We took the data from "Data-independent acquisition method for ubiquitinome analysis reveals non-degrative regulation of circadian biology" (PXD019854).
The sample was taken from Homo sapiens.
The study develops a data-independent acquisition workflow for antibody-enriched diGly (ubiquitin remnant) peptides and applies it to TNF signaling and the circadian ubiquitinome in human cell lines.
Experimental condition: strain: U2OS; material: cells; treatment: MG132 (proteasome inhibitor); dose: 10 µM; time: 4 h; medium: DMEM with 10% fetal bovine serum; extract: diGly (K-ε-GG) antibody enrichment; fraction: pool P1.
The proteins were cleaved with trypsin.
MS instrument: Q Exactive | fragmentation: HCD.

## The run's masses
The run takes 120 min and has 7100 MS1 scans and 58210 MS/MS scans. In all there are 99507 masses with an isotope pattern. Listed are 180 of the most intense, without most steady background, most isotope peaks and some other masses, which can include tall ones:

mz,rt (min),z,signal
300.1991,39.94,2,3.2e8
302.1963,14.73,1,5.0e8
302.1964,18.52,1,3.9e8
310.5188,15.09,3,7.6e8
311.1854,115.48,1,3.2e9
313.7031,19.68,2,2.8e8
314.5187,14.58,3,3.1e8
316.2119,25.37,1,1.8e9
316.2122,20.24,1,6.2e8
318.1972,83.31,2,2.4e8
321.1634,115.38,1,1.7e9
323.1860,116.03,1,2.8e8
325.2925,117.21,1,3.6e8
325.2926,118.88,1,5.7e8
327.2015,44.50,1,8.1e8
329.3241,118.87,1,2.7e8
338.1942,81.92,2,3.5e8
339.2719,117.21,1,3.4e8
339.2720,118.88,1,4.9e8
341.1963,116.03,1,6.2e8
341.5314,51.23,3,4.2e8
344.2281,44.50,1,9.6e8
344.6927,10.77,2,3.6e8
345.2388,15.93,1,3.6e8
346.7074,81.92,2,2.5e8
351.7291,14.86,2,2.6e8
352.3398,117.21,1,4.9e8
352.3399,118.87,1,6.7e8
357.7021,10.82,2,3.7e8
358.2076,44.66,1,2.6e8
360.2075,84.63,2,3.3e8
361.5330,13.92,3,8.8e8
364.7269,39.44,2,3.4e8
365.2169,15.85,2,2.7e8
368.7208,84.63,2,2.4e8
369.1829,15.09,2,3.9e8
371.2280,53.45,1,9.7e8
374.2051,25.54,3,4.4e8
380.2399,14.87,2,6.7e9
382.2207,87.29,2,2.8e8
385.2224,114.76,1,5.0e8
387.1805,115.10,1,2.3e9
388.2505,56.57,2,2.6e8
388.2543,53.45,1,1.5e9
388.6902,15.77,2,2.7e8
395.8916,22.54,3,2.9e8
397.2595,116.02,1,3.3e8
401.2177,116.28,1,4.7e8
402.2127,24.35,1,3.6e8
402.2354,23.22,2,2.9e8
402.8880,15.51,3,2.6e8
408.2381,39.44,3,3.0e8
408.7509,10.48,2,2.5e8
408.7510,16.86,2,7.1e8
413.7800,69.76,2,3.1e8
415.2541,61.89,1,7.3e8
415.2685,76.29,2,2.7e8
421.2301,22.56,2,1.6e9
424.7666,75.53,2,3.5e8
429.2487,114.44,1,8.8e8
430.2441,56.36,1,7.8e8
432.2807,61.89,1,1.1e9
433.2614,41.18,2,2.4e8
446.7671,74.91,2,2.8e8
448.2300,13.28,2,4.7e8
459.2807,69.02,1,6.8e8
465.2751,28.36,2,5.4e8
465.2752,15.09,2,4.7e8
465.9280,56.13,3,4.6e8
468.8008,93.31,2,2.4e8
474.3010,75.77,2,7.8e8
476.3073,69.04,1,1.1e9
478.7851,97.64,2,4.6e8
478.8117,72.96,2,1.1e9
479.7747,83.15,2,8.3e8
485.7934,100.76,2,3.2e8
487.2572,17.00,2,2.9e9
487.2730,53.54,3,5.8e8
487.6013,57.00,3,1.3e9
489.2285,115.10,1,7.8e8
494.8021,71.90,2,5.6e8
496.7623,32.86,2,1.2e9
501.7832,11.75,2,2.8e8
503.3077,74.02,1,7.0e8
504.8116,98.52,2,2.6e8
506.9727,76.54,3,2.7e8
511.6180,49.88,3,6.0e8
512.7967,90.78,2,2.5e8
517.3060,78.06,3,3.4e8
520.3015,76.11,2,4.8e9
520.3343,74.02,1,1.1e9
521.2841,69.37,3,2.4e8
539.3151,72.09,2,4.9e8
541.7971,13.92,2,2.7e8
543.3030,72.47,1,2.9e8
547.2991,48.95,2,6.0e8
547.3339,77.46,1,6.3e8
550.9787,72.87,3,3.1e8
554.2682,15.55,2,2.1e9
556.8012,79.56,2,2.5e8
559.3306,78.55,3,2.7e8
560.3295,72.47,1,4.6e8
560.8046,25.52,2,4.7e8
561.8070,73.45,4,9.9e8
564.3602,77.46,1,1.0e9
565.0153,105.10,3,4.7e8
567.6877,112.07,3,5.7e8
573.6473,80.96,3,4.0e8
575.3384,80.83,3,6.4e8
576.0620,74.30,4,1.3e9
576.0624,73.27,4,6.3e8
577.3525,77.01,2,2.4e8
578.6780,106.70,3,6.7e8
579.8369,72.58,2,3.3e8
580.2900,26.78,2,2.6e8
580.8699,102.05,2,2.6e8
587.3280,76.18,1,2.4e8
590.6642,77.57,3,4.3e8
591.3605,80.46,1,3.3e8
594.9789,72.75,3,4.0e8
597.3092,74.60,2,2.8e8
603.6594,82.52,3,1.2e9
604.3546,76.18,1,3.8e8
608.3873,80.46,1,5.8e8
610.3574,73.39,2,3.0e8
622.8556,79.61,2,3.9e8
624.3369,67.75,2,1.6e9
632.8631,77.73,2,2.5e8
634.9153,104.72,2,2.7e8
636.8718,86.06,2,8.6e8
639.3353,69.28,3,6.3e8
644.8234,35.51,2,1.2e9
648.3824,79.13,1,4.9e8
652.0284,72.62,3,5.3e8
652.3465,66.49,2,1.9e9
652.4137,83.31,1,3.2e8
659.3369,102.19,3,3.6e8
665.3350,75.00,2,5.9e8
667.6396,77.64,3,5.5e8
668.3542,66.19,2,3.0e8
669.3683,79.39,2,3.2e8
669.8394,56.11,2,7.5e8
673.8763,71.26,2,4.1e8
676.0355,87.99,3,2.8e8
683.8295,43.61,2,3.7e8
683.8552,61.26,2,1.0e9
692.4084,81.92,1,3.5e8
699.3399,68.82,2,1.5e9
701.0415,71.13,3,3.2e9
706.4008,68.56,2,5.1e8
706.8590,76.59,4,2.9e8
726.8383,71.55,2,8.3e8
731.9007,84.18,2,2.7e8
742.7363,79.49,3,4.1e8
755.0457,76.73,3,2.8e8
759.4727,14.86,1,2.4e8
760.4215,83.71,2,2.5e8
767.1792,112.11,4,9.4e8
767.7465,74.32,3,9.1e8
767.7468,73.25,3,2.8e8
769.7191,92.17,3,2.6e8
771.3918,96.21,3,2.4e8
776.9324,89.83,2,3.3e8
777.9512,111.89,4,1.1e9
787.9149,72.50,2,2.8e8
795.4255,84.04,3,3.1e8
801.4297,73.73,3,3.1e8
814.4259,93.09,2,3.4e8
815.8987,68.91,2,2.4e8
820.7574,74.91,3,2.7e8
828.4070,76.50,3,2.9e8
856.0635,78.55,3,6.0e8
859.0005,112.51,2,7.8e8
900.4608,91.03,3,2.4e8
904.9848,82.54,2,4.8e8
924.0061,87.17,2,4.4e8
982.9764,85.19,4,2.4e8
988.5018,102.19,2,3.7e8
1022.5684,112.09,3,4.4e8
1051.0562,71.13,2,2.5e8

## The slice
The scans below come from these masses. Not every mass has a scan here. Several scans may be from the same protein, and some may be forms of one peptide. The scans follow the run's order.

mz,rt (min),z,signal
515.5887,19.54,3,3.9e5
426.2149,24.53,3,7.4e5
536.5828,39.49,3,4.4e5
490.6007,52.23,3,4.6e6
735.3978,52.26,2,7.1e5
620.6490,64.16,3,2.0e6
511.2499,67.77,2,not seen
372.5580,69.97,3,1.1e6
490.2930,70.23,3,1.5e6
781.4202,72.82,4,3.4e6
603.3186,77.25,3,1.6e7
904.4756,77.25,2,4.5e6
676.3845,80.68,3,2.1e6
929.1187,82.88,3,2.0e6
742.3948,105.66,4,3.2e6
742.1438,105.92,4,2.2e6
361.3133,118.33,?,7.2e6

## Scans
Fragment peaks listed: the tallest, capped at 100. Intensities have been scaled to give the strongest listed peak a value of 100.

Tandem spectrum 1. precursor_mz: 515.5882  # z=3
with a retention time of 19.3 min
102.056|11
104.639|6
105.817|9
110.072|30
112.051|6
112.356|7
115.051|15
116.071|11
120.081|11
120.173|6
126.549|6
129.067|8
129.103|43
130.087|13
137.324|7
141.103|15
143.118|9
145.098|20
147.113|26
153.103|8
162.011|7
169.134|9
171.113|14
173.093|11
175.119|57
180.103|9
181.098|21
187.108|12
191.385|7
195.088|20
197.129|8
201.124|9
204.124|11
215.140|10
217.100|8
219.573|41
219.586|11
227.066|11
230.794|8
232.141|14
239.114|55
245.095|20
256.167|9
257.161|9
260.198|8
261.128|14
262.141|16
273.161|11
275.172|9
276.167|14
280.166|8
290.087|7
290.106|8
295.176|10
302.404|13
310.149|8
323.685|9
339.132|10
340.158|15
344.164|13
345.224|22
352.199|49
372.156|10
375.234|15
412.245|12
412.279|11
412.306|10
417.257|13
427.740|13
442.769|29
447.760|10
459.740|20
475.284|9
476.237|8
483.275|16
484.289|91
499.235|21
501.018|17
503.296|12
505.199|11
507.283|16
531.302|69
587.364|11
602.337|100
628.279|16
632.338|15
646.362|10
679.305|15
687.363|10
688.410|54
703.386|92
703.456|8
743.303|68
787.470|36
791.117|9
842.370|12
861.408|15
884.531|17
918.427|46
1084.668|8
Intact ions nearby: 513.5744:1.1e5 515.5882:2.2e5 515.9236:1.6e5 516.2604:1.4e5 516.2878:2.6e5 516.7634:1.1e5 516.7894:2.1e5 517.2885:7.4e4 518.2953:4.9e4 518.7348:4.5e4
Sequence: THLM(ox)EDVTANK(gg)R
Certainty: firm
From: Dynein axonemal heavy chain 5 (DNAH5, Q8TE73)
Fragment matches: 602.34 (y4), 703.39 (y5), 531.30 (y3), 743.30 (b6), 175.12 (y1), 239.11 (b2), 352.20 (b3), 110.07 (immonium H), 499.24 (b4), 628.28 (b5), 679.31 (b6-CH4SO), 417.26 (y2), 842.37 (b7), 102.06 (immonium E), 505.20 (LM(ox)ED internal), 372.16 (b6++)

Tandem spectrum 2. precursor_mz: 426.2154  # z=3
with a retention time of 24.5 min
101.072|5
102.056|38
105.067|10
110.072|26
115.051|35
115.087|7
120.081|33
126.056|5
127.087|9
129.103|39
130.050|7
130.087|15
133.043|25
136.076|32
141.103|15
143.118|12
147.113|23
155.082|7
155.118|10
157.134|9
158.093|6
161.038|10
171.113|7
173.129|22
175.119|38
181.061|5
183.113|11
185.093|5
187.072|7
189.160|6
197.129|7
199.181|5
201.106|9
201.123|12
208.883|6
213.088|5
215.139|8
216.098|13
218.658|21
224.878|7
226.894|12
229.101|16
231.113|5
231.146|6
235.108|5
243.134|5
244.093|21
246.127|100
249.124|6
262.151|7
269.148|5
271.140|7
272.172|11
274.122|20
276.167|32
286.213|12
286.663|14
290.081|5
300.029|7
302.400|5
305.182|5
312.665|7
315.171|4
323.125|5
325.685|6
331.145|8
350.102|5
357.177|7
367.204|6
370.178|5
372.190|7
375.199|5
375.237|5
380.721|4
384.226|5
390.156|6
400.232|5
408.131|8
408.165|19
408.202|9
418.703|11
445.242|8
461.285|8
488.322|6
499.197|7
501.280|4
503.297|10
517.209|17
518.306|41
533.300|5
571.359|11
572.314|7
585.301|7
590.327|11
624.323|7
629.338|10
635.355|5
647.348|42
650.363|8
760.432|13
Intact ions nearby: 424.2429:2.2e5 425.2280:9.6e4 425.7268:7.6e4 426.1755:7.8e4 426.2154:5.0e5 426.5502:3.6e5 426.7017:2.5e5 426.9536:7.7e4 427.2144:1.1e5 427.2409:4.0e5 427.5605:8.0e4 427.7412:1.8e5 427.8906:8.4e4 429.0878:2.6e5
Sequence: C(cam)IGGEIEK(gg)TR
Certainty: firm
From: Phospholipid-transporting ATPase IF (ATP11B, Q9Y2G3)
Fragment matches: 246.13 (a2), 647.35 (y4), 518.31 (y3), 102.06 (immonium E), 175.12 (y1), 276.17 (y2), 133.04 (a1), 244.09 (GGE internal), 274.12 (b2), 517.21 (b5), 760.43 (y5), 629.34 (y4-H2O), 331.15 (b3), 445.24 (y6++), 499.20 (b5-H2O), 357.18 (IGGE internal), 158.09 (y1-NH3), 501.28 (y3-NH3), 380.72 (y5++), 315.17 (y4-H2O++)

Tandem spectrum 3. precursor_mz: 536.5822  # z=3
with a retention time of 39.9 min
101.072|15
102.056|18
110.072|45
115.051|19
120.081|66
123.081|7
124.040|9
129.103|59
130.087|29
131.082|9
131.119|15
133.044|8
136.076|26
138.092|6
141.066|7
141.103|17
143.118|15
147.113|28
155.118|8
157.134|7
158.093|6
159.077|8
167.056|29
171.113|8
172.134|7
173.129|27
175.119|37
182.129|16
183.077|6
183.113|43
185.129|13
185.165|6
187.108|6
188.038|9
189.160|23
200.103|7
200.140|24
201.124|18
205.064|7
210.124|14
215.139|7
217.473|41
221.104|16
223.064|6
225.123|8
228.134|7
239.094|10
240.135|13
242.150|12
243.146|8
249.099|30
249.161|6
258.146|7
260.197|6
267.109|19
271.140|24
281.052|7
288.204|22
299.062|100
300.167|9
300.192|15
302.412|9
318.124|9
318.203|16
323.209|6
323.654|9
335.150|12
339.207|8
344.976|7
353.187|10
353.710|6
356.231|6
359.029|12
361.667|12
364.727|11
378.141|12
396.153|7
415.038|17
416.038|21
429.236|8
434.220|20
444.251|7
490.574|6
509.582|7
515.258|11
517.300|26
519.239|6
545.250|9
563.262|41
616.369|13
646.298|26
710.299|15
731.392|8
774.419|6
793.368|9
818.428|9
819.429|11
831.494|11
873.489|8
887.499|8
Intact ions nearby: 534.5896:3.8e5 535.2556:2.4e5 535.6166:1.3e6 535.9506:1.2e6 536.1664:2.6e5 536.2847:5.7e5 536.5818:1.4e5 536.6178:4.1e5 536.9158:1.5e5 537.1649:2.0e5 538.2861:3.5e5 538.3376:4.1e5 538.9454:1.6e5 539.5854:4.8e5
Sequence: EHEK(gg)LFM(ox)EVC(cam)R
Certainty: firm
From: Phospholipid-transporting ATPase IF (ATP11B, Q9Y2G3)
Fragment matches: 120.08 (immonium F), 110.07 (immonium H), 563.26 (y4), 175.12 (y1), 249.10 (b2-H2O), 646.30 (y5-CH4SO), 434.22 (y3), 267.11 (b2), 102.06 (a1), 710.30 (y5), 335.15 (y2), 378.14 (b3-H2O), 318.12 (y2-NH3), 545.25 (y4-H2O), 793.37 (y6-CH4SO), 133.04 (immonium C(cam)), 396.15 (b3), 158.09 (y1-NH3)

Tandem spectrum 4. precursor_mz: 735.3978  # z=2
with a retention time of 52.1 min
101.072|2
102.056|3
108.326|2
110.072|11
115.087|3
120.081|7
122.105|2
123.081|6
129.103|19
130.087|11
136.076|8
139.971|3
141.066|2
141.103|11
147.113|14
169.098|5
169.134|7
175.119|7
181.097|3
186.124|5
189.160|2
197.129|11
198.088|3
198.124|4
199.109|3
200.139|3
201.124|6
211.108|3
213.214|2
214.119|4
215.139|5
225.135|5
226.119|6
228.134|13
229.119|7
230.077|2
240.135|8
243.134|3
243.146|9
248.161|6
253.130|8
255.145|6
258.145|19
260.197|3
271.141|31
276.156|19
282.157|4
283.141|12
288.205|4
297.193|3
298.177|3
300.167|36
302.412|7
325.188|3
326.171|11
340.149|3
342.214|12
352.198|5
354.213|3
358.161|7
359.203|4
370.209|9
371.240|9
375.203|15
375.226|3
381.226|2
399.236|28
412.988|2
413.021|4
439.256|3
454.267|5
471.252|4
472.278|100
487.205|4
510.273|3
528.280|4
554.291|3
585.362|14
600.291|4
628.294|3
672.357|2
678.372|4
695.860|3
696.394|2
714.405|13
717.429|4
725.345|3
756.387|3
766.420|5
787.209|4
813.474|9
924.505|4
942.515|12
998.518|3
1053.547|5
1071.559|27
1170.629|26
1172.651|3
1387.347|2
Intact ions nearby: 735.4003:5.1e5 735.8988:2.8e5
Sequence: GK(gg)VEEVELPVEK
Certainty: firm
From: Protein arginine N-methyltransferase 1 (PRMT1, Q99873) (or a close relative)
Fragment matches: 472.28 (y4), 300.17 (b2), 399.24 (b3), 1071.56 (y9), 1170.63 (y10), 129.10 (y1-H2O), 276.16 (y2), 258.15 (y2-H2O), 585.36 (y5), 147.11 (y1), 714.41 (y6), 342.21 (K(gg)V internal), 283.14 (b2-NH3), 942.52 (y8), 326.17 (PVE internal), 197.13 (PV internal), 130.09 (y1-NH3), 371.24 (a3), 813.47 (y7), 229.12 (VE internal), 169.13 (PV-CO internal), 358.16 (VEE internal), 201.12 (VE-CO internal), 454.27 (y4-H2O), 1053.55 (y9-H2O), 215.14 (EL-CO internal), 487.21 (EEVE internal), 924.51 (y8-H2O), 528.28 (b4), 282.16 (b2-H2O), 243.13 (EL internal), 998.52 (b8), 375.23 (y3), 510.27 (b4-H2O), 756.39 (b6), 439.26 (VELP internal), 211.11 (VE-H2O internal), 340.15 (VEE-H2O internal), 102.06 (immonium E), 381.23 (b3-H2O), 696.39 (y6-H2O)

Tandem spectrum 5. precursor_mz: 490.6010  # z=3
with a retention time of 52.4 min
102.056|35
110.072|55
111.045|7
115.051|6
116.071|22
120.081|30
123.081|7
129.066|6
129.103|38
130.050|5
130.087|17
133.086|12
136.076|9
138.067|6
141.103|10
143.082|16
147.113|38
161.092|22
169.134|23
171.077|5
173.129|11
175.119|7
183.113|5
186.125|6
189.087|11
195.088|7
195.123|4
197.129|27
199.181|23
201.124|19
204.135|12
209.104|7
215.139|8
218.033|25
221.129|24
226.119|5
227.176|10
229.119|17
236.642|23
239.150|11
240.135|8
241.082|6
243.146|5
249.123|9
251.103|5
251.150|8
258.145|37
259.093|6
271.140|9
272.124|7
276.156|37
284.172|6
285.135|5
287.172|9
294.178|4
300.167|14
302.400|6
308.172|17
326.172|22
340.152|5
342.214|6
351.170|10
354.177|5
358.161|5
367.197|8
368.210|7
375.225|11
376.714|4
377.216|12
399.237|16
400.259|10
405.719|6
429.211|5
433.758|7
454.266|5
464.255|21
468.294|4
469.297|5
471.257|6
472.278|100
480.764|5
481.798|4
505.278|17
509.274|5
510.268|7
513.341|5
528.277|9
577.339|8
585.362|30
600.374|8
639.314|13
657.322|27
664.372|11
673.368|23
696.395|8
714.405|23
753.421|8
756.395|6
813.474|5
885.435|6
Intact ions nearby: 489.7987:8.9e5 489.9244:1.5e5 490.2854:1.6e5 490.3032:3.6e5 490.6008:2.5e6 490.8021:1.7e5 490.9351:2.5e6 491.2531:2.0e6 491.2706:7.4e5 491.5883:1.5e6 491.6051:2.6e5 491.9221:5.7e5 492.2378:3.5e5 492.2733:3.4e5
Same neutral mass as scan 4, in a different charge state and at about the same time. Shared peaks include that scan's b6, y1, y2, y3, y4, y5, y6 and y7.
Sequence: GK(gg)VEEVELPVEK
Certainty: firm
From: Protein arginine N-methyltransferase 1 (PRMT1, Q99873) (or a close relative)
Fragment matches: 472.28 (y4), 147.11 (y1), 129.10 (y1-H2O), 276.16 (y2), 258.15 (y2-H2O), 102.06 (immonium E), 585.36 (y5), 657.32 (b5), 236.64 (y4++), 714.41 (y6), 326.17 (PVE internal), 130.09 (y1-NH3), 399.24 (b3), 300.17 (b2), 639.31 (b5-H2O), 375.23 (y3), 528.28 (b4), 696.40 (y6-H2O), 510.27 (b4-H2O), 885.44 (b7), 756.40 (b6), 471.26 (K(gg)VE internal), 813.47 (y7), 454.27 (y4-H2O), 340.15 (VEE-H2O internal), 358.16 (VEE internal)

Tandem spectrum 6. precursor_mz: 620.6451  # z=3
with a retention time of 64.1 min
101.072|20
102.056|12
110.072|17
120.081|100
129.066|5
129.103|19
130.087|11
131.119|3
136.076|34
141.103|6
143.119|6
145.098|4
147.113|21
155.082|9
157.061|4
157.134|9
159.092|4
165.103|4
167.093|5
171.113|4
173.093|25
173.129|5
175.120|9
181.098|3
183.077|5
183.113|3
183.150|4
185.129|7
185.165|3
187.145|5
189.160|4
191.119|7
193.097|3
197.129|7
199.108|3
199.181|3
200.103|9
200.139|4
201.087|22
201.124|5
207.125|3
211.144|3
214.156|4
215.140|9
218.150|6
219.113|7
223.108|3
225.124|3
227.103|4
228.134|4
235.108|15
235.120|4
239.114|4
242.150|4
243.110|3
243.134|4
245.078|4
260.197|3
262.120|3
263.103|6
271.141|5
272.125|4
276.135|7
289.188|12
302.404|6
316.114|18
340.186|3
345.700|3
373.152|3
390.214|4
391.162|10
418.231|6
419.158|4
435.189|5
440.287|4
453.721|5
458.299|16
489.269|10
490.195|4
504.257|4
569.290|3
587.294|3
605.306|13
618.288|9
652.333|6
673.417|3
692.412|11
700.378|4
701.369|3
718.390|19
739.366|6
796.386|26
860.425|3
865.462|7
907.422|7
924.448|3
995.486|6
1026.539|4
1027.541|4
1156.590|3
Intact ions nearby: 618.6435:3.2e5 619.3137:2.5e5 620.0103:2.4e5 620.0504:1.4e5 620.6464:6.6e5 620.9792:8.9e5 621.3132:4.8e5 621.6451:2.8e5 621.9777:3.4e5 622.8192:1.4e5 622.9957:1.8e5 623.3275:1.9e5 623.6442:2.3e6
Sequence: K(gg)FNTLFAQGSYAEAAK
Certainty: good
From: Clathrin heavy chain 2 (CLTCL1, P53675)
Fragment matches: 120.08 (immonium F), 136.08 (immonium Y), 796.39 (y8), 173.09 (AE-CO internal), 201.09 (AE internal), 147.11 (y1), 101.07 (immonium Q), 718.39 (b5), 129.10 (y1-H2O), 235.11 (YA internal), 605.31 (b4), 289.19 (y3), 102.06 (immonium E), 130.09 (y1-NH3), 489.27 (y5), 200.10 (AQ internal), 215.14 (TL internal), 219.11 (FA internal), 865.46 (b6), 907.42 (y9-NH3), 197.13 (TL-H2O internal), 191.12 (FA-CO internal), 652.33 (y6), 739.37 (y7), 218.15 (y2), 995.49 (y10), 418.23 (y4), 187.15 (TL-CO internal), 453.72 (y9-H2O++), 183.08 (AE-H2O internal), 201.12 (y2-NH3), 435.19 (YAEA internal), 145.10 (y3++), 272.13 (AEA internal), 390.21 (b2), 504.26 (b3), 200.14 (y2-H2O), 700.38 (b5-H2O), 701.37 (b5-NH3), 587.29 (b4-H2O), 924.45 (y9), 262.12 (FN internal)

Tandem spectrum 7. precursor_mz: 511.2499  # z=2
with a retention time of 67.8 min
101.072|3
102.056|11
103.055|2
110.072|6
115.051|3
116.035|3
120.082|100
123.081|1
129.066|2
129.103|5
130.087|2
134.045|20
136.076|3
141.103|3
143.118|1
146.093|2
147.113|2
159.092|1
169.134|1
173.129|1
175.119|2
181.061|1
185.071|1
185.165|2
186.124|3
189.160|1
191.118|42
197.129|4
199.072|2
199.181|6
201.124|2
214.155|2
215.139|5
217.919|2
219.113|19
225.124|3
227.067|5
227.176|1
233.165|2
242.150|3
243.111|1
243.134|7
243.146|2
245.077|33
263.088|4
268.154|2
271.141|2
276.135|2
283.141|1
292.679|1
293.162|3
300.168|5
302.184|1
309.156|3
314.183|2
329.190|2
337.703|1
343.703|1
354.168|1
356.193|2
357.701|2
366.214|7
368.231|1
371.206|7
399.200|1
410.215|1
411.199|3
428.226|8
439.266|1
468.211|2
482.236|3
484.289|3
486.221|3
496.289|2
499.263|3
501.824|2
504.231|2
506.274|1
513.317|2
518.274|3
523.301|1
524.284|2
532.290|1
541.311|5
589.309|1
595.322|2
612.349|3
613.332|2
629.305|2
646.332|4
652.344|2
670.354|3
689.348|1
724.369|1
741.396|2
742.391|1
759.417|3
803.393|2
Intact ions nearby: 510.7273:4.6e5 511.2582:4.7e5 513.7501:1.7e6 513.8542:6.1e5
Sequence: unknown

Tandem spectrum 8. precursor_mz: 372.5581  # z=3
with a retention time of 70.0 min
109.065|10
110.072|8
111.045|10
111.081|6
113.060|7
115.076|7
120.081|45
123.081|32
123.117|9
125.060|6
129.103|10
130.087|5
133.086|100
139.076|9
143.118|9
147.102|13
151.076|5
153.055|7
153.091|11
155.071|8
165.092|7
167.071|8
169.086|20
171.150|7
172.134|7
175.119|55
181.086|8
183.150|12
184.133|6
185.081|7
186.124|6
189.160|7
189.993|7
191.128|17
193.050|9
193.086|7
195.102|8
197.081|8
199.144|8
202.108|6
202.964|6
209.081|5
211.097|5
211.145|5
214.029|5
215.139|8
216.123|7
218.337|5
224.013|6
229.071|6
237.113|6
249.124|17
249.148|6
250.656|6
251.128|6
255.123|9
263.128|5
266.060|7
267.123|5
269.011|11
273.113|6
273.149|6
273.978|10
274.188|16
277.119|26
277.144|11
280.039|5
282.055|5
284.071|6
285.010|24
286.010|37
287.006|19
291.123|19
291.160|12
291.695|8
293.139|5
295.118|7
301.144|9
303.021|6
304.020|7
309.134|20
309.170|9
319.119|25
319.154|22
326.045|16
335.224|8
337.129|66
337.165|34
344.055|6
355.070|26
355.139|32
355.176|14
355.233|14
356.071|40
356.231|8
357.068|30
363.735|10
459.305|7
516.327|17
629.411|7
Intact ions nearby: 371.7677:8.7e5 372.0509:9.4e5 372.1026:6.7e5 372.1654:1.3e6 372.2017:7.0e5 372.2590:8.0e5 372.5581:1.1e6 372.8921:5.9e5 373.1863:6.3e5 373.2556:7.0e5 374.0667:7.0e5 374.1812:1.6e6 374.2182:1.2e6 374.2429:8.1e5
Sequence: FEIPIK(gg)VR
Certainty: good
From: Long-chain-fatty-acid--CoA ligase 4 (ACSL4, O60488)
Fragment matches: 175.12 (y1), 120.08 (immonium F), 277.12 (b2), 516.33 (y3), 249.12 (a2), 274.19 (y2), 363.74 (y5++), 629.41 (y4)

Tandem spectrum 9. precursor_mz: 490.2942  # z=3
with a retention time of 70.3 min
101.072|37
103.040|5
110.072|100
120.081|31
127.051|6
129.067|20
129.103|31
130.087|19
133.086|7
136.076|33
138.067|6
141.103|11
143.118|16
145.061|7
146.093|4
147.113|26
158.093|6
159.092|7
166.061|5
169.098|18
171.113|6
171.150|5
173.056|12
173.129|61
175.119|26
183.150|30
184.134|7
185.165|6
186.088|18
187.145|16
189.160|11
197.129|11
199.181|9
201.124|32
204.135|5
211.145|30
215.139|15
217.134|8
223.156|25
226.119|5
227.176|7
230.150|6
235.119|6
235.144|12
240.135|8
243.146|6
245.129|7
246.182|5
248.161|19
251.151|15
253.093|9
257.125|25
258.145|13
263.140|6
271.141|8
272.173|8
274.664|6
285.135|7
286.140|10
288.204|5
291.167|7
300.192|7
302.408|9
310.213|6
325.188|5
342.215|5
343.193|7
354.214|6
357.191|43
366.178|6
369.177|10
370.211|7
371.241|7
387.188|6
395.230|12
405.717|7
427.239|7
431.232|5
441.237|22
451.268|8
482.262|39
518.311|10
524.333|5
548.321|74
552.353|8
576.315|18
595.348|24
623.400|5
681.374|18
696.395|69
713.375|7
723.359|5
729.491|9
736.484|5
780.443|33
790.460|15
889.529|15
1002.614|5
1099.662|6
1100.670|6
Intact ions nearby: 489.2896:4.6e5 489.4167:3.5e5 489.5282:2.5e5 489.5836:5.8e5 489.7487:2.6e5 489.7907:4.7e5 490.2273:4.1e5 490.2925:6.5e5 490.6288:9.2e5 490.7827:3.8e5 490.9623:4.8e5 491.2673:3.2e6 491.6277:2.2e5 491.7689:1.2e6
Sequence: AGQLPLVK(gg)PYLR
Certainty: firm
From: Clathrin heavy chain 2 (CLTCL1, P53675)
Fragment matches: 548.32 (y4), 101.07 (a2), 136.08 (immonium Y), 175.12 (y1), 257.13 (b3), 129.07 (b2), 889.53 (y6), 790.46 (y5), 451.27 (y3), 370.21 (b4), 158.09 (y1-NH3), 1100.67 (y8 isotope), 1099.66 (y8), 274.66 (y4++), 288.20 (y2), 1002.61 (y7), 342.22 (a4)
Probable second peptide in the scan: DGLTISFTK (2+), giving 147.11 (y1), 173.06 (b2), 248.16 (y2), 286.14 (b3), 387.19 (b4), 395.23 (y3), 482.26 (y4), 595.35 (y5), 696.40 (y6)

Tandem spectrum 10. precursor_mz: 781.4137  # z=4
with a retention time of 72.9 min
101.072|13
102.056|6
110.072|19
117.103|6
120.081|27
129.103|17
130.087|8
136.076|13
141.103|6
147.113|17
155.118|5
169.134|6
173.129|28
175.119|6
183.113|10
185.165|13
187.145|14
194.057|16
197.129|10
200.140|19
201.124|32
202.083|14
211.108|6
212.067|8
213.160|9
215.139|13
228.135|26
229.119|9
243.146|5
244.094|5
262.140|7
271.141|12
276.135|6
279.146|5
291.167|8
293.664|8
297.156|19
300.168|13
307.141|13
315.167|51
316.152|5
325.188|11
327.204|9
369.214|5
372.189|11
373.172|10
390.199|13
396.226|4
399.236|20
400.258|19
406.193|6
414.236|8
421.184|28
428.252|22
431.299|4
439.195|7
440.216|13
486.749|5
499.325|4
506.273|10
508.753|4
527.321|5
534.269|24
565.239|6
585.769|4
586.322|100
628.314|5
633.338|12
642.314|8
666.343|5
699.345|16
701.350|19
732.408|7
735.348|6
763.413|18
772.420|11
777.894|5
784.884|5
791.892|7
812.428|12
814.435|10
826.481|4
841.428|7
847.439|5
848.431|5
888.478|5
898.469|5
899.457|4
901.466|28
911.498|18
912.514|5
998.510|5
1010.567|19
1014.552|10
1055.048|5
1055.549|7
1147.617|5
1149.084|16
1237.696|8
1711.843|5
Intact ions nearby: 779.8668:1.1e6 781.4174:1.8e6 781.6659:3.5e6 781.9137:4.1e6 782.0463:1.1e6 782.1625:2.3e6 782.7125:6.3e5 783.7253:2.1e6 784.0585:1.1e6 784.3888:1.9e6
Sequence: LSNLVGK(gg)PSENHPLHNSGLLSLDPVQDK
Certainty: firm
From: Mediator of RNA polymerase II transcription subunit 27 (MED27, Q6P2C8)
Fragment matches: 586.32 (y5), 315.17 (b3), 201.12 (b2), 901.47 (y8), 173.13 (a2), 228.14 (NL internal), 428.25 (b4), 399.24 (VGK(gg) internal), 701.35 (y6), 1010.57 (b9), 200.14 (NL-CO internal), 110.07 (immonium H), 400.26 (a4), 297.16 (b3-H2O), 147.11 (y1), 129.10 (y1-H2O), 1149.08 (y21++), 202.08 (SN internal), 185.17 (LV-CO internal), 390.20 (y3), 101.07 (immonium Q), 300.17 (GK(gg) internal), 440.22 (DPVQ internal), 372.19 (y3-H2O), 325.19 (PVQ internal), 373.17 (y3-NH3), 1014.55 (y9), 197.13 (PV internal), 183.11 (b2-H2O), 814.44 (y7), 213.16 (LV internal), 327.20 (NLV internal), 229.12 (LD internal), 414.24 (SNLV internal), 293.66 (y5++), 130.09 (y1-NH3), 1055.55 (b19++ isotope), 262.14 (y2), 102.06 (immonium E), 169.13 (PV-CO internal), 565.24 (PSENH internal), 316.15 (SLD internal), 527.32 (b5), 998.51 (b18++), 1055.05 (b19++), 244.09 (EN internal), 826.48 (b7), 499.33 (a5)

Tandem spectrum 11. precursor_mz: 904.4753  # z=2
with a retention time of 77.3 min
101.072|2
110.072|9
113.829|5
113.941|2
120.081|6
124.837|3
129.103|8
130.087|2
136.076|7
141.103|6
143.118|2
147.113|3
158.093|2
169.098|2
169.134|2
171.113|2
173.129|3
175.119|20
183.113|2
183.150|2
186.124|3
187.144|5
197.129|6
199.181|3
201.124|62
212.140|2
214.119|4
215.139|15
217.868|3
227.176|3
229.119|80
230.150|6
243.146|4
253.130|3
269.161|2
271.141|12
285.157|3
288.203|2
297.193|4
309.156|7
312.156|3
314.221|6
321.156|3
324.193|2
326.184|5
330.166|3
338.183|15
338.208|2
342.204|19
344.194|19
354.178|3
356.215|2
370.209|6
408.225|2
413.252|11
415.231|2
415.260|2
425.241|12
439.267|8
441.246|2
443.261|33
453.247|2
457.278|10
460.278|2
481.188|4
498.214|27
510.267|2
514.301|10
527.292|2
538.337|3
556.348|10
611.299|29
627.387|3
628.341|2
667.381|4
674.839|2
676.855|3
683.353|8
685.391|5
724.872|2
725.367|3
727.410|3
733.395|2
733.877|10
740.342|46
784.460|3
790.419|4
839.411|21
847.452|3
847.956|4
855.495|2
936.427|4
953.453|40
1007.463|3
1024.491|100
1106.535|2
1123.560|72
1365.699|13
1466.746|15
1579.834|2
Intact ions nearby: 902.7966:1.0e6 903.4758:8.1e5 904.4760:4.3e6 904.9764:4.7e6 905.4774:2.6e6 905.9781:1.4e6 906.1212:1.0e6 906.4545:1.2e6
Sequence: DIITK(gg)VANVELC(cam)YR
Certainty: firm
From: Clathrin heavy chain 2 (CLTCL1, P53675)
Fragment matches: 1024.49 (y8), 229.12 (b2), 1123.56 (y9), 201.12 (a2), 740.34 (y5), 953.45 (y7), 443.26 (TK(gg)V internal), 611.30 (y4), 498.21 (y3), 839.41 (y6), 175.12 (y1), 344.19 (TK(gg) internal), 342.20 (b3), 338.18 (y2), 215.14 (IT internal), 1466.75 (y11), 1365.70 (y10), 425.24 (b4-H2O), 413.25 (K(gg)VA internal), 514.30 (TK(gg)VA internal), 457.28 (ITK(gg) internal), 556.35 (ITK(gg)V internal), 733.88 (y11++), 439.27 (ITK(gg)-H2O internal), 683.35 (y10++), 136.08 (immonium Y), 197.13 (IT-H2O internal), 685.39 (b5), 326.18 (TK(gg)-H2O internal), 187.14 (IT-CO internal), 667.38 (b5-H2O), 790.42 (y12++), 936.43 (y7-NH3), 481.19 (y3-NH3), 214.12 (NV internal), 199.18 (II-CO internal), 227.18 (II internal), 784.46 (b6), 285.16 (VAN internal), 186.12 (NV-CO internal), 725.37 (y11-NH3++), 321.16 (y2-NH3), 1007.46 (y8-NH3), 1579.83 (y12), 171.11 (VA internal), 674.84 (y10-NH3++), 1106.54 (y9-NH3), 324.19 (b3-H2O), 855.50 (b7), 724.87 (y11-H2O++), 158.09 (y1-NH3), 143.12 (VA-CO internal), 527.29 (K(gg)VAN internal)

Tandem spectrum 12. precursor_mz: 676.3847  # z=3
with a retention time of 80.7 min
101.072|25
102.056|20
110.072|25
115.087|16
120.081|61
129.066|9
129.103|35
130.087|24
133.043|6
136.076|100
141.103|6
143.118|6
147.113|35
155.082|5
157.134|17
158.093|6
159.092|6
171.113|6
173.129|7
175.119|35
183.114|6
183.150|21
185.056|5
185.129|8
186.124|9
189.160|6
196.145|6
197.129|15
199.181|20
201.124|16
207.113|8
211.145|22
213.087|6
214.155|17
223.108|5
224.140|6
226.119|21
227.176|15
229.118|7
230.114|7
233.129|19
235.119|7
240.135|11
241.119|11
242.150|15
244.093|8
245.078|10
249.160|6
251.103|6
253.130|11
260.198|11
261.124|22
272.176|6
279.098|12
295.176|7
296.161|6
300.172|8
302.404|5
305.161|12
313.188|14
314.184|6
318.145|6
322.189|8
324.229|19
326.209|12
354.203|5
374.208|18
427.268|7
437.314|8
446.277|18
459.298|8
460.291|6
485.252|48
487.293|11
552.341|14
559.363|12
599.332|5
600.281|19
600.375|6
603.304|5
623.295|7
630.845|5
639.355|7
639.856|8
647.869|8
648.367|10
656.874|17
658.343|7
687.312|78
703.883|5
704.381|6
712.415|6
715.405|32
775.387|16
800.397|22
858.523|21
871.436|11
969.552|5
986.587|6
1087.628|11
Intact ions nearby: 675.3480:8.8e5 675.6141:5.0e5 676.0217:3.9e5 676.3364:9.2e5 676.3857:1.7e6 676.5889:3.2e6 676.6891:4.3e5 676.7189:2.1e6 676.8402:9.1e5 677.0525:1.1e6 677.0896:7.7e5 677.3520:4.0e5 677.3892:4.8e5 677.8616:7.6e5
Sequence: YPLLIDPQTQGK(gg)IWIK
Certainty: firm
From: Dynein axonemal heavy chain 5 (DNAH5, Q8TE73)
Fragment matches: 136.08 (immonium Y), 129.10 (y1-H2O), 147.11 (y1), 715.41 (b6), 101.07 (immonium Q), 130.09 (y1-NH3), 261.12 (b2), 858.52 (y6), 233.13 (a2), 324.23 (PLL internal), 374.21 (b3), 446.28 (y3), 656.87 (y10++), 552.34 (PLLID internal), 559.36 (y4), 260.20 (y2), 487.29 (b4), 1087.63 (y8), 648.37 (y10-NH3++), 647.87 (y10-H2O++), 437.31 (PLLI internal), 459.30 (a4), 986.59 (y7), 159.09 (immonium W), 600.38 (b5), 969.55 (y7-NH3), 599.33 (GK(gg)IW internal)

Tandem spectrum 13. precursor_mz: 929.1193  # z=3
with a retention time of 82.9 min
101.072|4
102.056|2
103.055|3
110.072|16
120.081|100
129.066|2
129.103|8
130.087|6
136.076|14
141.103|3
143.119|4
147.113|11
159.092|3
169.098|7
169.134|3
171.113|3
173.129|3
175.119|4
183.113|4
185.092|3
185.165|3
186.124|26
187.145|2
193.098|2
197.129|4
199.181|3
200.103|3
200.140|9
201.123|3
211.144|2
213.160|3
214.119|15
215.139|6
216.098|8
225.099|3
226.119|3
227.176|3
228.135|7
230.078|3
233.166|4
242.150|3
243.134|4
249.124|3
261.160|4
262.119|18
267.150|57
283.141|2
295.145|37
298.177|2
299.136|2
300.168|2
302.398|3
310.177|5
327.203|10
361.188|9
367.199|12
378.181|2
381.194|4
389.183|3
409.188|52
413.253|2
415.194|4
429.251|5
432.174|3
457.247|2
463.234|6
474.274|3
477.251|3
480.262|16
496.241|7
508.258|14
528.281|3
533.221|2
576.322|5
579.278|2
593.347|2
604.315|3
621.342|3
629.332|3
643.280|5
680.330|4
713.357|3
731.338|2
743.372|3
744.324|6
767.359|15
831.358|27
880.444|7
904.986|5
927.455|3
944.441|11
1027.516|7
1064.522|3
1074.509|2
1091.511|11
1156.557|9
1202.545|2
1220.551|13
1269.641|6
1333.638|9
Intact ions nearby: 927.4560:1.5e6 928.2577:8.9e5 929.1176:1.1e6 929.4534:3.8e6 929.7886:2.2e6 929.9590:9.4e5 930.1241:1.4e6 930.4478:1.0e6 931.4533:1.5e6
Sequence: FFNVLTTNTDGK(gg)IEFISTM(ox)EGYK
Certainty: firm
From: Gamma-glutamyl hydrolase (GGH, Q92820)
Fragment matches: 120.08 (immonium F), 267.15 (a2), 409.19 (b3), 295.15 (b2), 831.36 (y7), 186.12 (NV-CO internal), 262.12 (FN internal), 480.26 (a4), 767.36 (y7-CH4SO), 214.12 (NV internal), 136.08 (immonium Y), 508.26 (b4), 1220.55 (y10), 367.20 (y3), 1091.51 (y9), 147.11 (y1), 944.44 (y8), 327.20 (NVL internal), 1333.64 (y11), 361.19 (FNV internal), 1156.56 (y10-CH4SO), 129.10 (y1-H2O), 216.10 (TN internal), 496.24 (y4), 1027.52 (y9-CH4SO), 880.44 (y8-CH4SO), 744.32 (y6), 130.09 (y1-NH3), 215.14 (LT internal), 1269.64 (y11-CH4SO), 643.28 (y5), 310.18 (y2), 197.13 (LT-H2O internal), 243.13 (IE internal), 233.17 (FI-CO internal), 183.11 (IS-H2O internal), 261.16 (FI internal), 381.19 (a3), 680.33 (y6-CH4SO), 415.19 (DGK(gg) internal), 621.34 (b5), 201.12 (IS internal), 604.32 (b5-NH3), 173.13 (IS-CO internal), 185.17 (VL-CO internal), 528.28 (DGK(gg)I internal), 474.27 (FNVL internal), 432.17 (TNTD internal), 213.16 (VL internal), 579.28 (y5-CH4SO), 187.15 (LT-CO internal), 413.25 (GK(gg)I internal), 300.17 (GK(gg) internal), 1202.55 (y10-H2O), 102.06 (immonium E), 593.35 (a5)

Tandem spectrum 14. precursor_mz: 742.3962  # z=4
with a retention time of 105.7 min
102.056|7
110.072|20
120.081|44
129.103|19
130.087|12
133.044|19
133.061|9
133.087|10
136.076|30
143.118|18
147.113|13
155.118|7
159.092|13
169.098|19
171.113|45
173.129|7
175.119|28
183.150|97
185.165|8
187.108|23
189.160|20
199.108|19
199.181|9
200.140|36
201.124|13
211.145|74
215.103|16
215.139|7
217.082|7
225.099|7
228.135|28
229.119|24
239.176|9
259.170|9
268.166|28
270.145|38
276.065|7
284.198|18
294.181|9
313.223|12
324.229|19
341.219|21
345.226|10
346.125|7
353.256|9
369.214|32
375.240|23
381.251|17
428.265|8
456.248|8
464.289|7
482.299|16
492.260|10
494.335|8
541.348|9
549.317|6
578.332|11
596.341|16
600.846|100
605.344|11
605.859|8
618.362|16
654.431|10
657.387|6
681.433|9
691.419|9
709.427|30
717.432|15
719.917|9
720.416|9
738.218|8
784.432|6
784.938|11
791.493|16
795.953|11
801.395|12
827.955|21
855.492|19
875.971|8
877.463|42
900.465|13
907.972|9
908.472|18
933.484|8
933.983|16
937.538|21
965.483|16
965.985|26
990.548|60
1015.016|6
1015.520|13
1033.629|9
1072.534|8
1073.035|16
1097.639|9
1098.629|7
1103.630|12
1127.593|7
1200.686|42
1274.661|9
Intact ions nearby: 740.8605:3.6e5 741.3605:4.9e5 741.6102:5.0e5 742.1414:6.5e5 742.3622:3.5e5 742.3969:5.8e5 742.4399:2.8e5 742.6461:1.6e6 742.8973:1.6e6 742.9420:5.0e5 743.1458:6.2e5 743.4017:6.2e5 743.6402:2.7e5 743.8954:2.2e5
Sequence: TPAVIGGLLDVDC(cam)SEEVIK(gg)HLIM(ox)AVR with an M+1 precursor
Certainty: firm
From: Clathrin heavy chain 2 (CLTCL1, P53675)
Fragment matches: 171.11 (a2), 270.15 (b3), 369.21 (b4), 709.43 (b8), 228.14 (IGG internal), 175.12 (y1), 268.17 (PAV internal), 965.99 (y15++ isotope), 341.22 (a4), 827.96 (y13++), 937.54 (b10), 110.07 (immonium H), 855.49 (y7), 133.04 (immonium C(cam)), 199.11 (b2), 908.47 (y14++ isotope), 284.20 (AVI internal), 381.25 (PAVI internal), 482.30 (b5), 965.48 (y15++), 596.34 (b7), 933.98 (y15-CH4SO++ isotope), 791.49 (y7-CH4SO), 1073.04 (y17++ isotope), 1015.52 (y16++ isotope), 784.94 (y12++ isotope), 605.34 (y5), 795.95 (y13-CH4SO++), 578.33 (b7-H2O), 492.26 (y4), 654.43 (y6-CH4SO), 345.23 (y3), 691.42 (b8-H2O), 907.97 (y14++), 720.42 (y11++ isotope), 1033.63 (y8-CH4SO), 719.92 (y11++), 681.43 (a8), 541.35 (y5-CH4SO), 428.27 (y4-CH4SO), 605.86 (y9++), 1072.53 (y17++), 875.97 (y14-CH4SO++), 933.48 (y15-CH4SO++), 102.06 (immonium E), 346.13 (SEE internal), 464.29 (b5-H2O), 549.32 (y8++), 784.43 (y12++), 1015.02 (y16++)

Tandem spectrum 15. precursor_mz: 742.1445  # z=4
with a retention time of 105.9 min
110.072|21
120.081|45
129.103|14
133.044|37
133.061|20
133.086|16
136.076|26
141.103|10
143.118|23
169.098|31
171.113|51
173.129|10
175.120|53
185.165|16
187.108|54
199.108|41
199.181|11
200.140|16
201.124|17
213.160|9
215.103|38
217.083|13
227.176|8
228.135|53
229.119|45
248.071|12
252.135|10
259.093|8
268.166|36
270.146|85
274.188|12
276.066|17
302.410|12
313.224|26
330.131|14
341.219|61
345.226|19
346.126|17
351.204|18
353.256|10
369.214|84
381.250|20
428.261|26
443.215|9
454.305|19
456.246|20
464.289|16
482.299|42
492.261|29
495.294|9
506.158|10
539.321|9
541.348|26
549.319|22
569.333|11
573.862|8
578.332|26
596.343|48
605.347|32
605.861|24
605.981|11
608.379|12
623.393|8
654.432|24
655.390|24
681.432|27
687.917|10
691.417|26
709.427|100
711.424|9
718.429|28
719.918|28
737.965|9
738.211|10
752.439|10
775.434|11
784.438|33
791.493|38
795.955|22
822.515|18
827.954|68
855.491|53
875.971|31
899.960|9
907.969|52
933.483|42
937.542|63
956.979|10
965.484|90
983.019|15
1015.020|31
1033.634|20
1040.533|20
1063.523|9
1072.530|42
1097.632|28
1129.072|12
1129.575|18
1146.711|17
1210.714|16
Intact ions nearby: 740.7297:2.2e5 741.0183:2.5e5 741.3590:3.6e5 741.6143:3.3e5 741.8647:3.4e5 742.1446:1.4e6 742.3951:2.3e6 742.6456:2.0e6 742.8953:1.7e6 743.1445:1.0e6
Sequence: TPAVIGGLLDVDC(cam)SEEVIK(gg)HLIM(ox)AVR
Certainty: firm
From: Clathrin heavy chain 2 (CLTCL1, P53675)
Fragment matches: 709.43 (b8), 965.48 (y15++), 270.15 (b3), 369.21 (b4), 827.95 (y13++), 937.54 (b10), 341.22 (a4), 187.11 (DV-CO internal), 228.14 (IGG internal), 175.12 (y1), 855.49 (y7), 907.97 (y14++), 171.11 (a2), 596.34 (b7), 229.12 (LD internal), 933.48 (y15-CH4SO++), 482.30 (b5), 1072.53 (y17++), 199.11 (b2), 791.49 (y7-CH4SO), 215.10 (DV internal), 133.04 (immonium C(cam)), 268.17 (PAV internal), 784.44 (y12++), 605.35 (y5), 875.97 (y14-CH4SO++), 1015.02 (y16++), 169.10 (PA internal), 492.26 (y4), 719.92 (y11++), 1097.63 (y8), 718.43 (y6), 681.43 (a8), 578.33 (b7-H2O), 691.42 (b8-H2O), 428.26 (y4-CH4SO), 541.35 (y5-CH4SO), 655.39 (y10++), 605.86 (y9++), 654.43 (y6-CH4SO), 549.32 (y8++), 795.96 (y13-CH4SO++), 110.07 (immonium H), 1033.63 (y8-CH4SO), 1040.53 (y17-CH4SO++), 381.25 (PAVI internal), 345.23 (y3), 454.31 (a5), 1129.58 (y18++ isotope), 822.52 (b9), 351.20 (b4-H2O), 346.13 (SEE internal), 201.12 (LD-CO internal), 276.07 (DC(cam) internal), 1146.71 (y9-CH4SO), 1210.71 (y9), 185.17 (VI-CO internal), 464.29 (b5-H2O), 983.02 (y16-CH4SO++), 330.13 (DVD internal), 217.08 (SE internal), 274.19 (y2), 1129.07 (y18++), 248.07 (C(cam)S internal), 775.43 (y12-H2O++), 199.18 (LL-CO internal), 252.14 (b3-H2O), 956.98 (y15-NH3++), 687.92 (y11-CH4SO++), 141.10 (PA-CO internal), 506.16 (C(cam)SEE internal), 752.44 (y12-CH4SO++), 1063.52 (y17-H2O++), 495.29 (PAVIGG internal), 213.16 (VI internal), 443.22 (LDVD internal), 539.32 (b6), 623.39 (y10-CH4SO++), 573.86 (y9-CH4SO++), 227.18 (LL internal), 259.09 (EE internal)

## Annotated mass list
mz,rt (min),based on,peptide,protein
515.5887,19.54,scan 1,THLM(ox)EDVTANK(gg)R,DNAH5
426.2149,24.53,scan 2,C(cam)IGGEIEK(gg)TR,ATP11B
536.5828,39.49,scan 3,EHEK(gg)LFM(ox)EVC(cam)R,ATP11B
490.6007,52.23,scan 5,GK(gg)VEEVELPVEK,PRMT1 (or a close relative)
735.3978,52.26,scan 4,GK(gg)VEEVELPVEK,PRMT1 (or a close relative)
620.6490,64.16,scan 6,K(gg)FNTLFAQGSYAEAAK,CLTCL1
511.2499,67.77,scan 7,unassigned,-
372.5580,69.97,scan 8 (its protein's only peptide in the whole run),FEIPIK(gg)VR,ACSL4 (rests on one peptide)
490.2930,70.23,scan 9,AGQLPLVK(gg)PYLR,CLTCL1
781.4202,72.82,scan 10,LSNLVGK(gg)PSENHPLHNSGLLSLDPVQDK,MED27
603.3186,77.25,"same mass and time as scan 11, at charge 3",DIITK(gg)VANVELC(cam)YR,CLTCL1
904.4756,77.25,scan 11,DIITK(gg)VANVELC(cam)YR,CLTCL1
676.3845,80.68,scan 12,YPLLIDPQTQGK(gg)IWIK,DNAH5
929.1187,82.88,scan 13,FFNVLTTNTDGK(gg)IEFISTM(ox)EGYK,GGH
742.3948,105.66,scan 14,TPAVIGGLLDVDC(cam)SEEVIK(gg)HLIM(ox)AVR with an M+1 precursor,CLTCL1
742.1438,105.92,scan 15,TPAVIGGLLDVDC(cam)SEEVIK(gg)HLIM(ox)AVR,CLTCL1
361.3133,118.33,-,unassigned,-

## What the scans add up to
- Scans 1 and 12: 2 peptides of Dynein axonemal heavy chain 5 (DNAH5, Q8TE73). These scans cover residues 3600-3615 and 3744-3755 of its 4624 residues.
- Scans 2 and 3: 2 peptides of Phospholipid-transporting ATPase IF (ATP11B, Q9Y2G3). These scans cover residues 605-614 and 775-785 of its 1177 residues.
- Scans 6, 9, 11, 14 and 15: 4 peptides of Clathrin heavy chain 2 (CLTCL1, P53675). These scans cover residues 367-382, 812-837, 1393-1406 and 1442-1453 of its 1640 residues.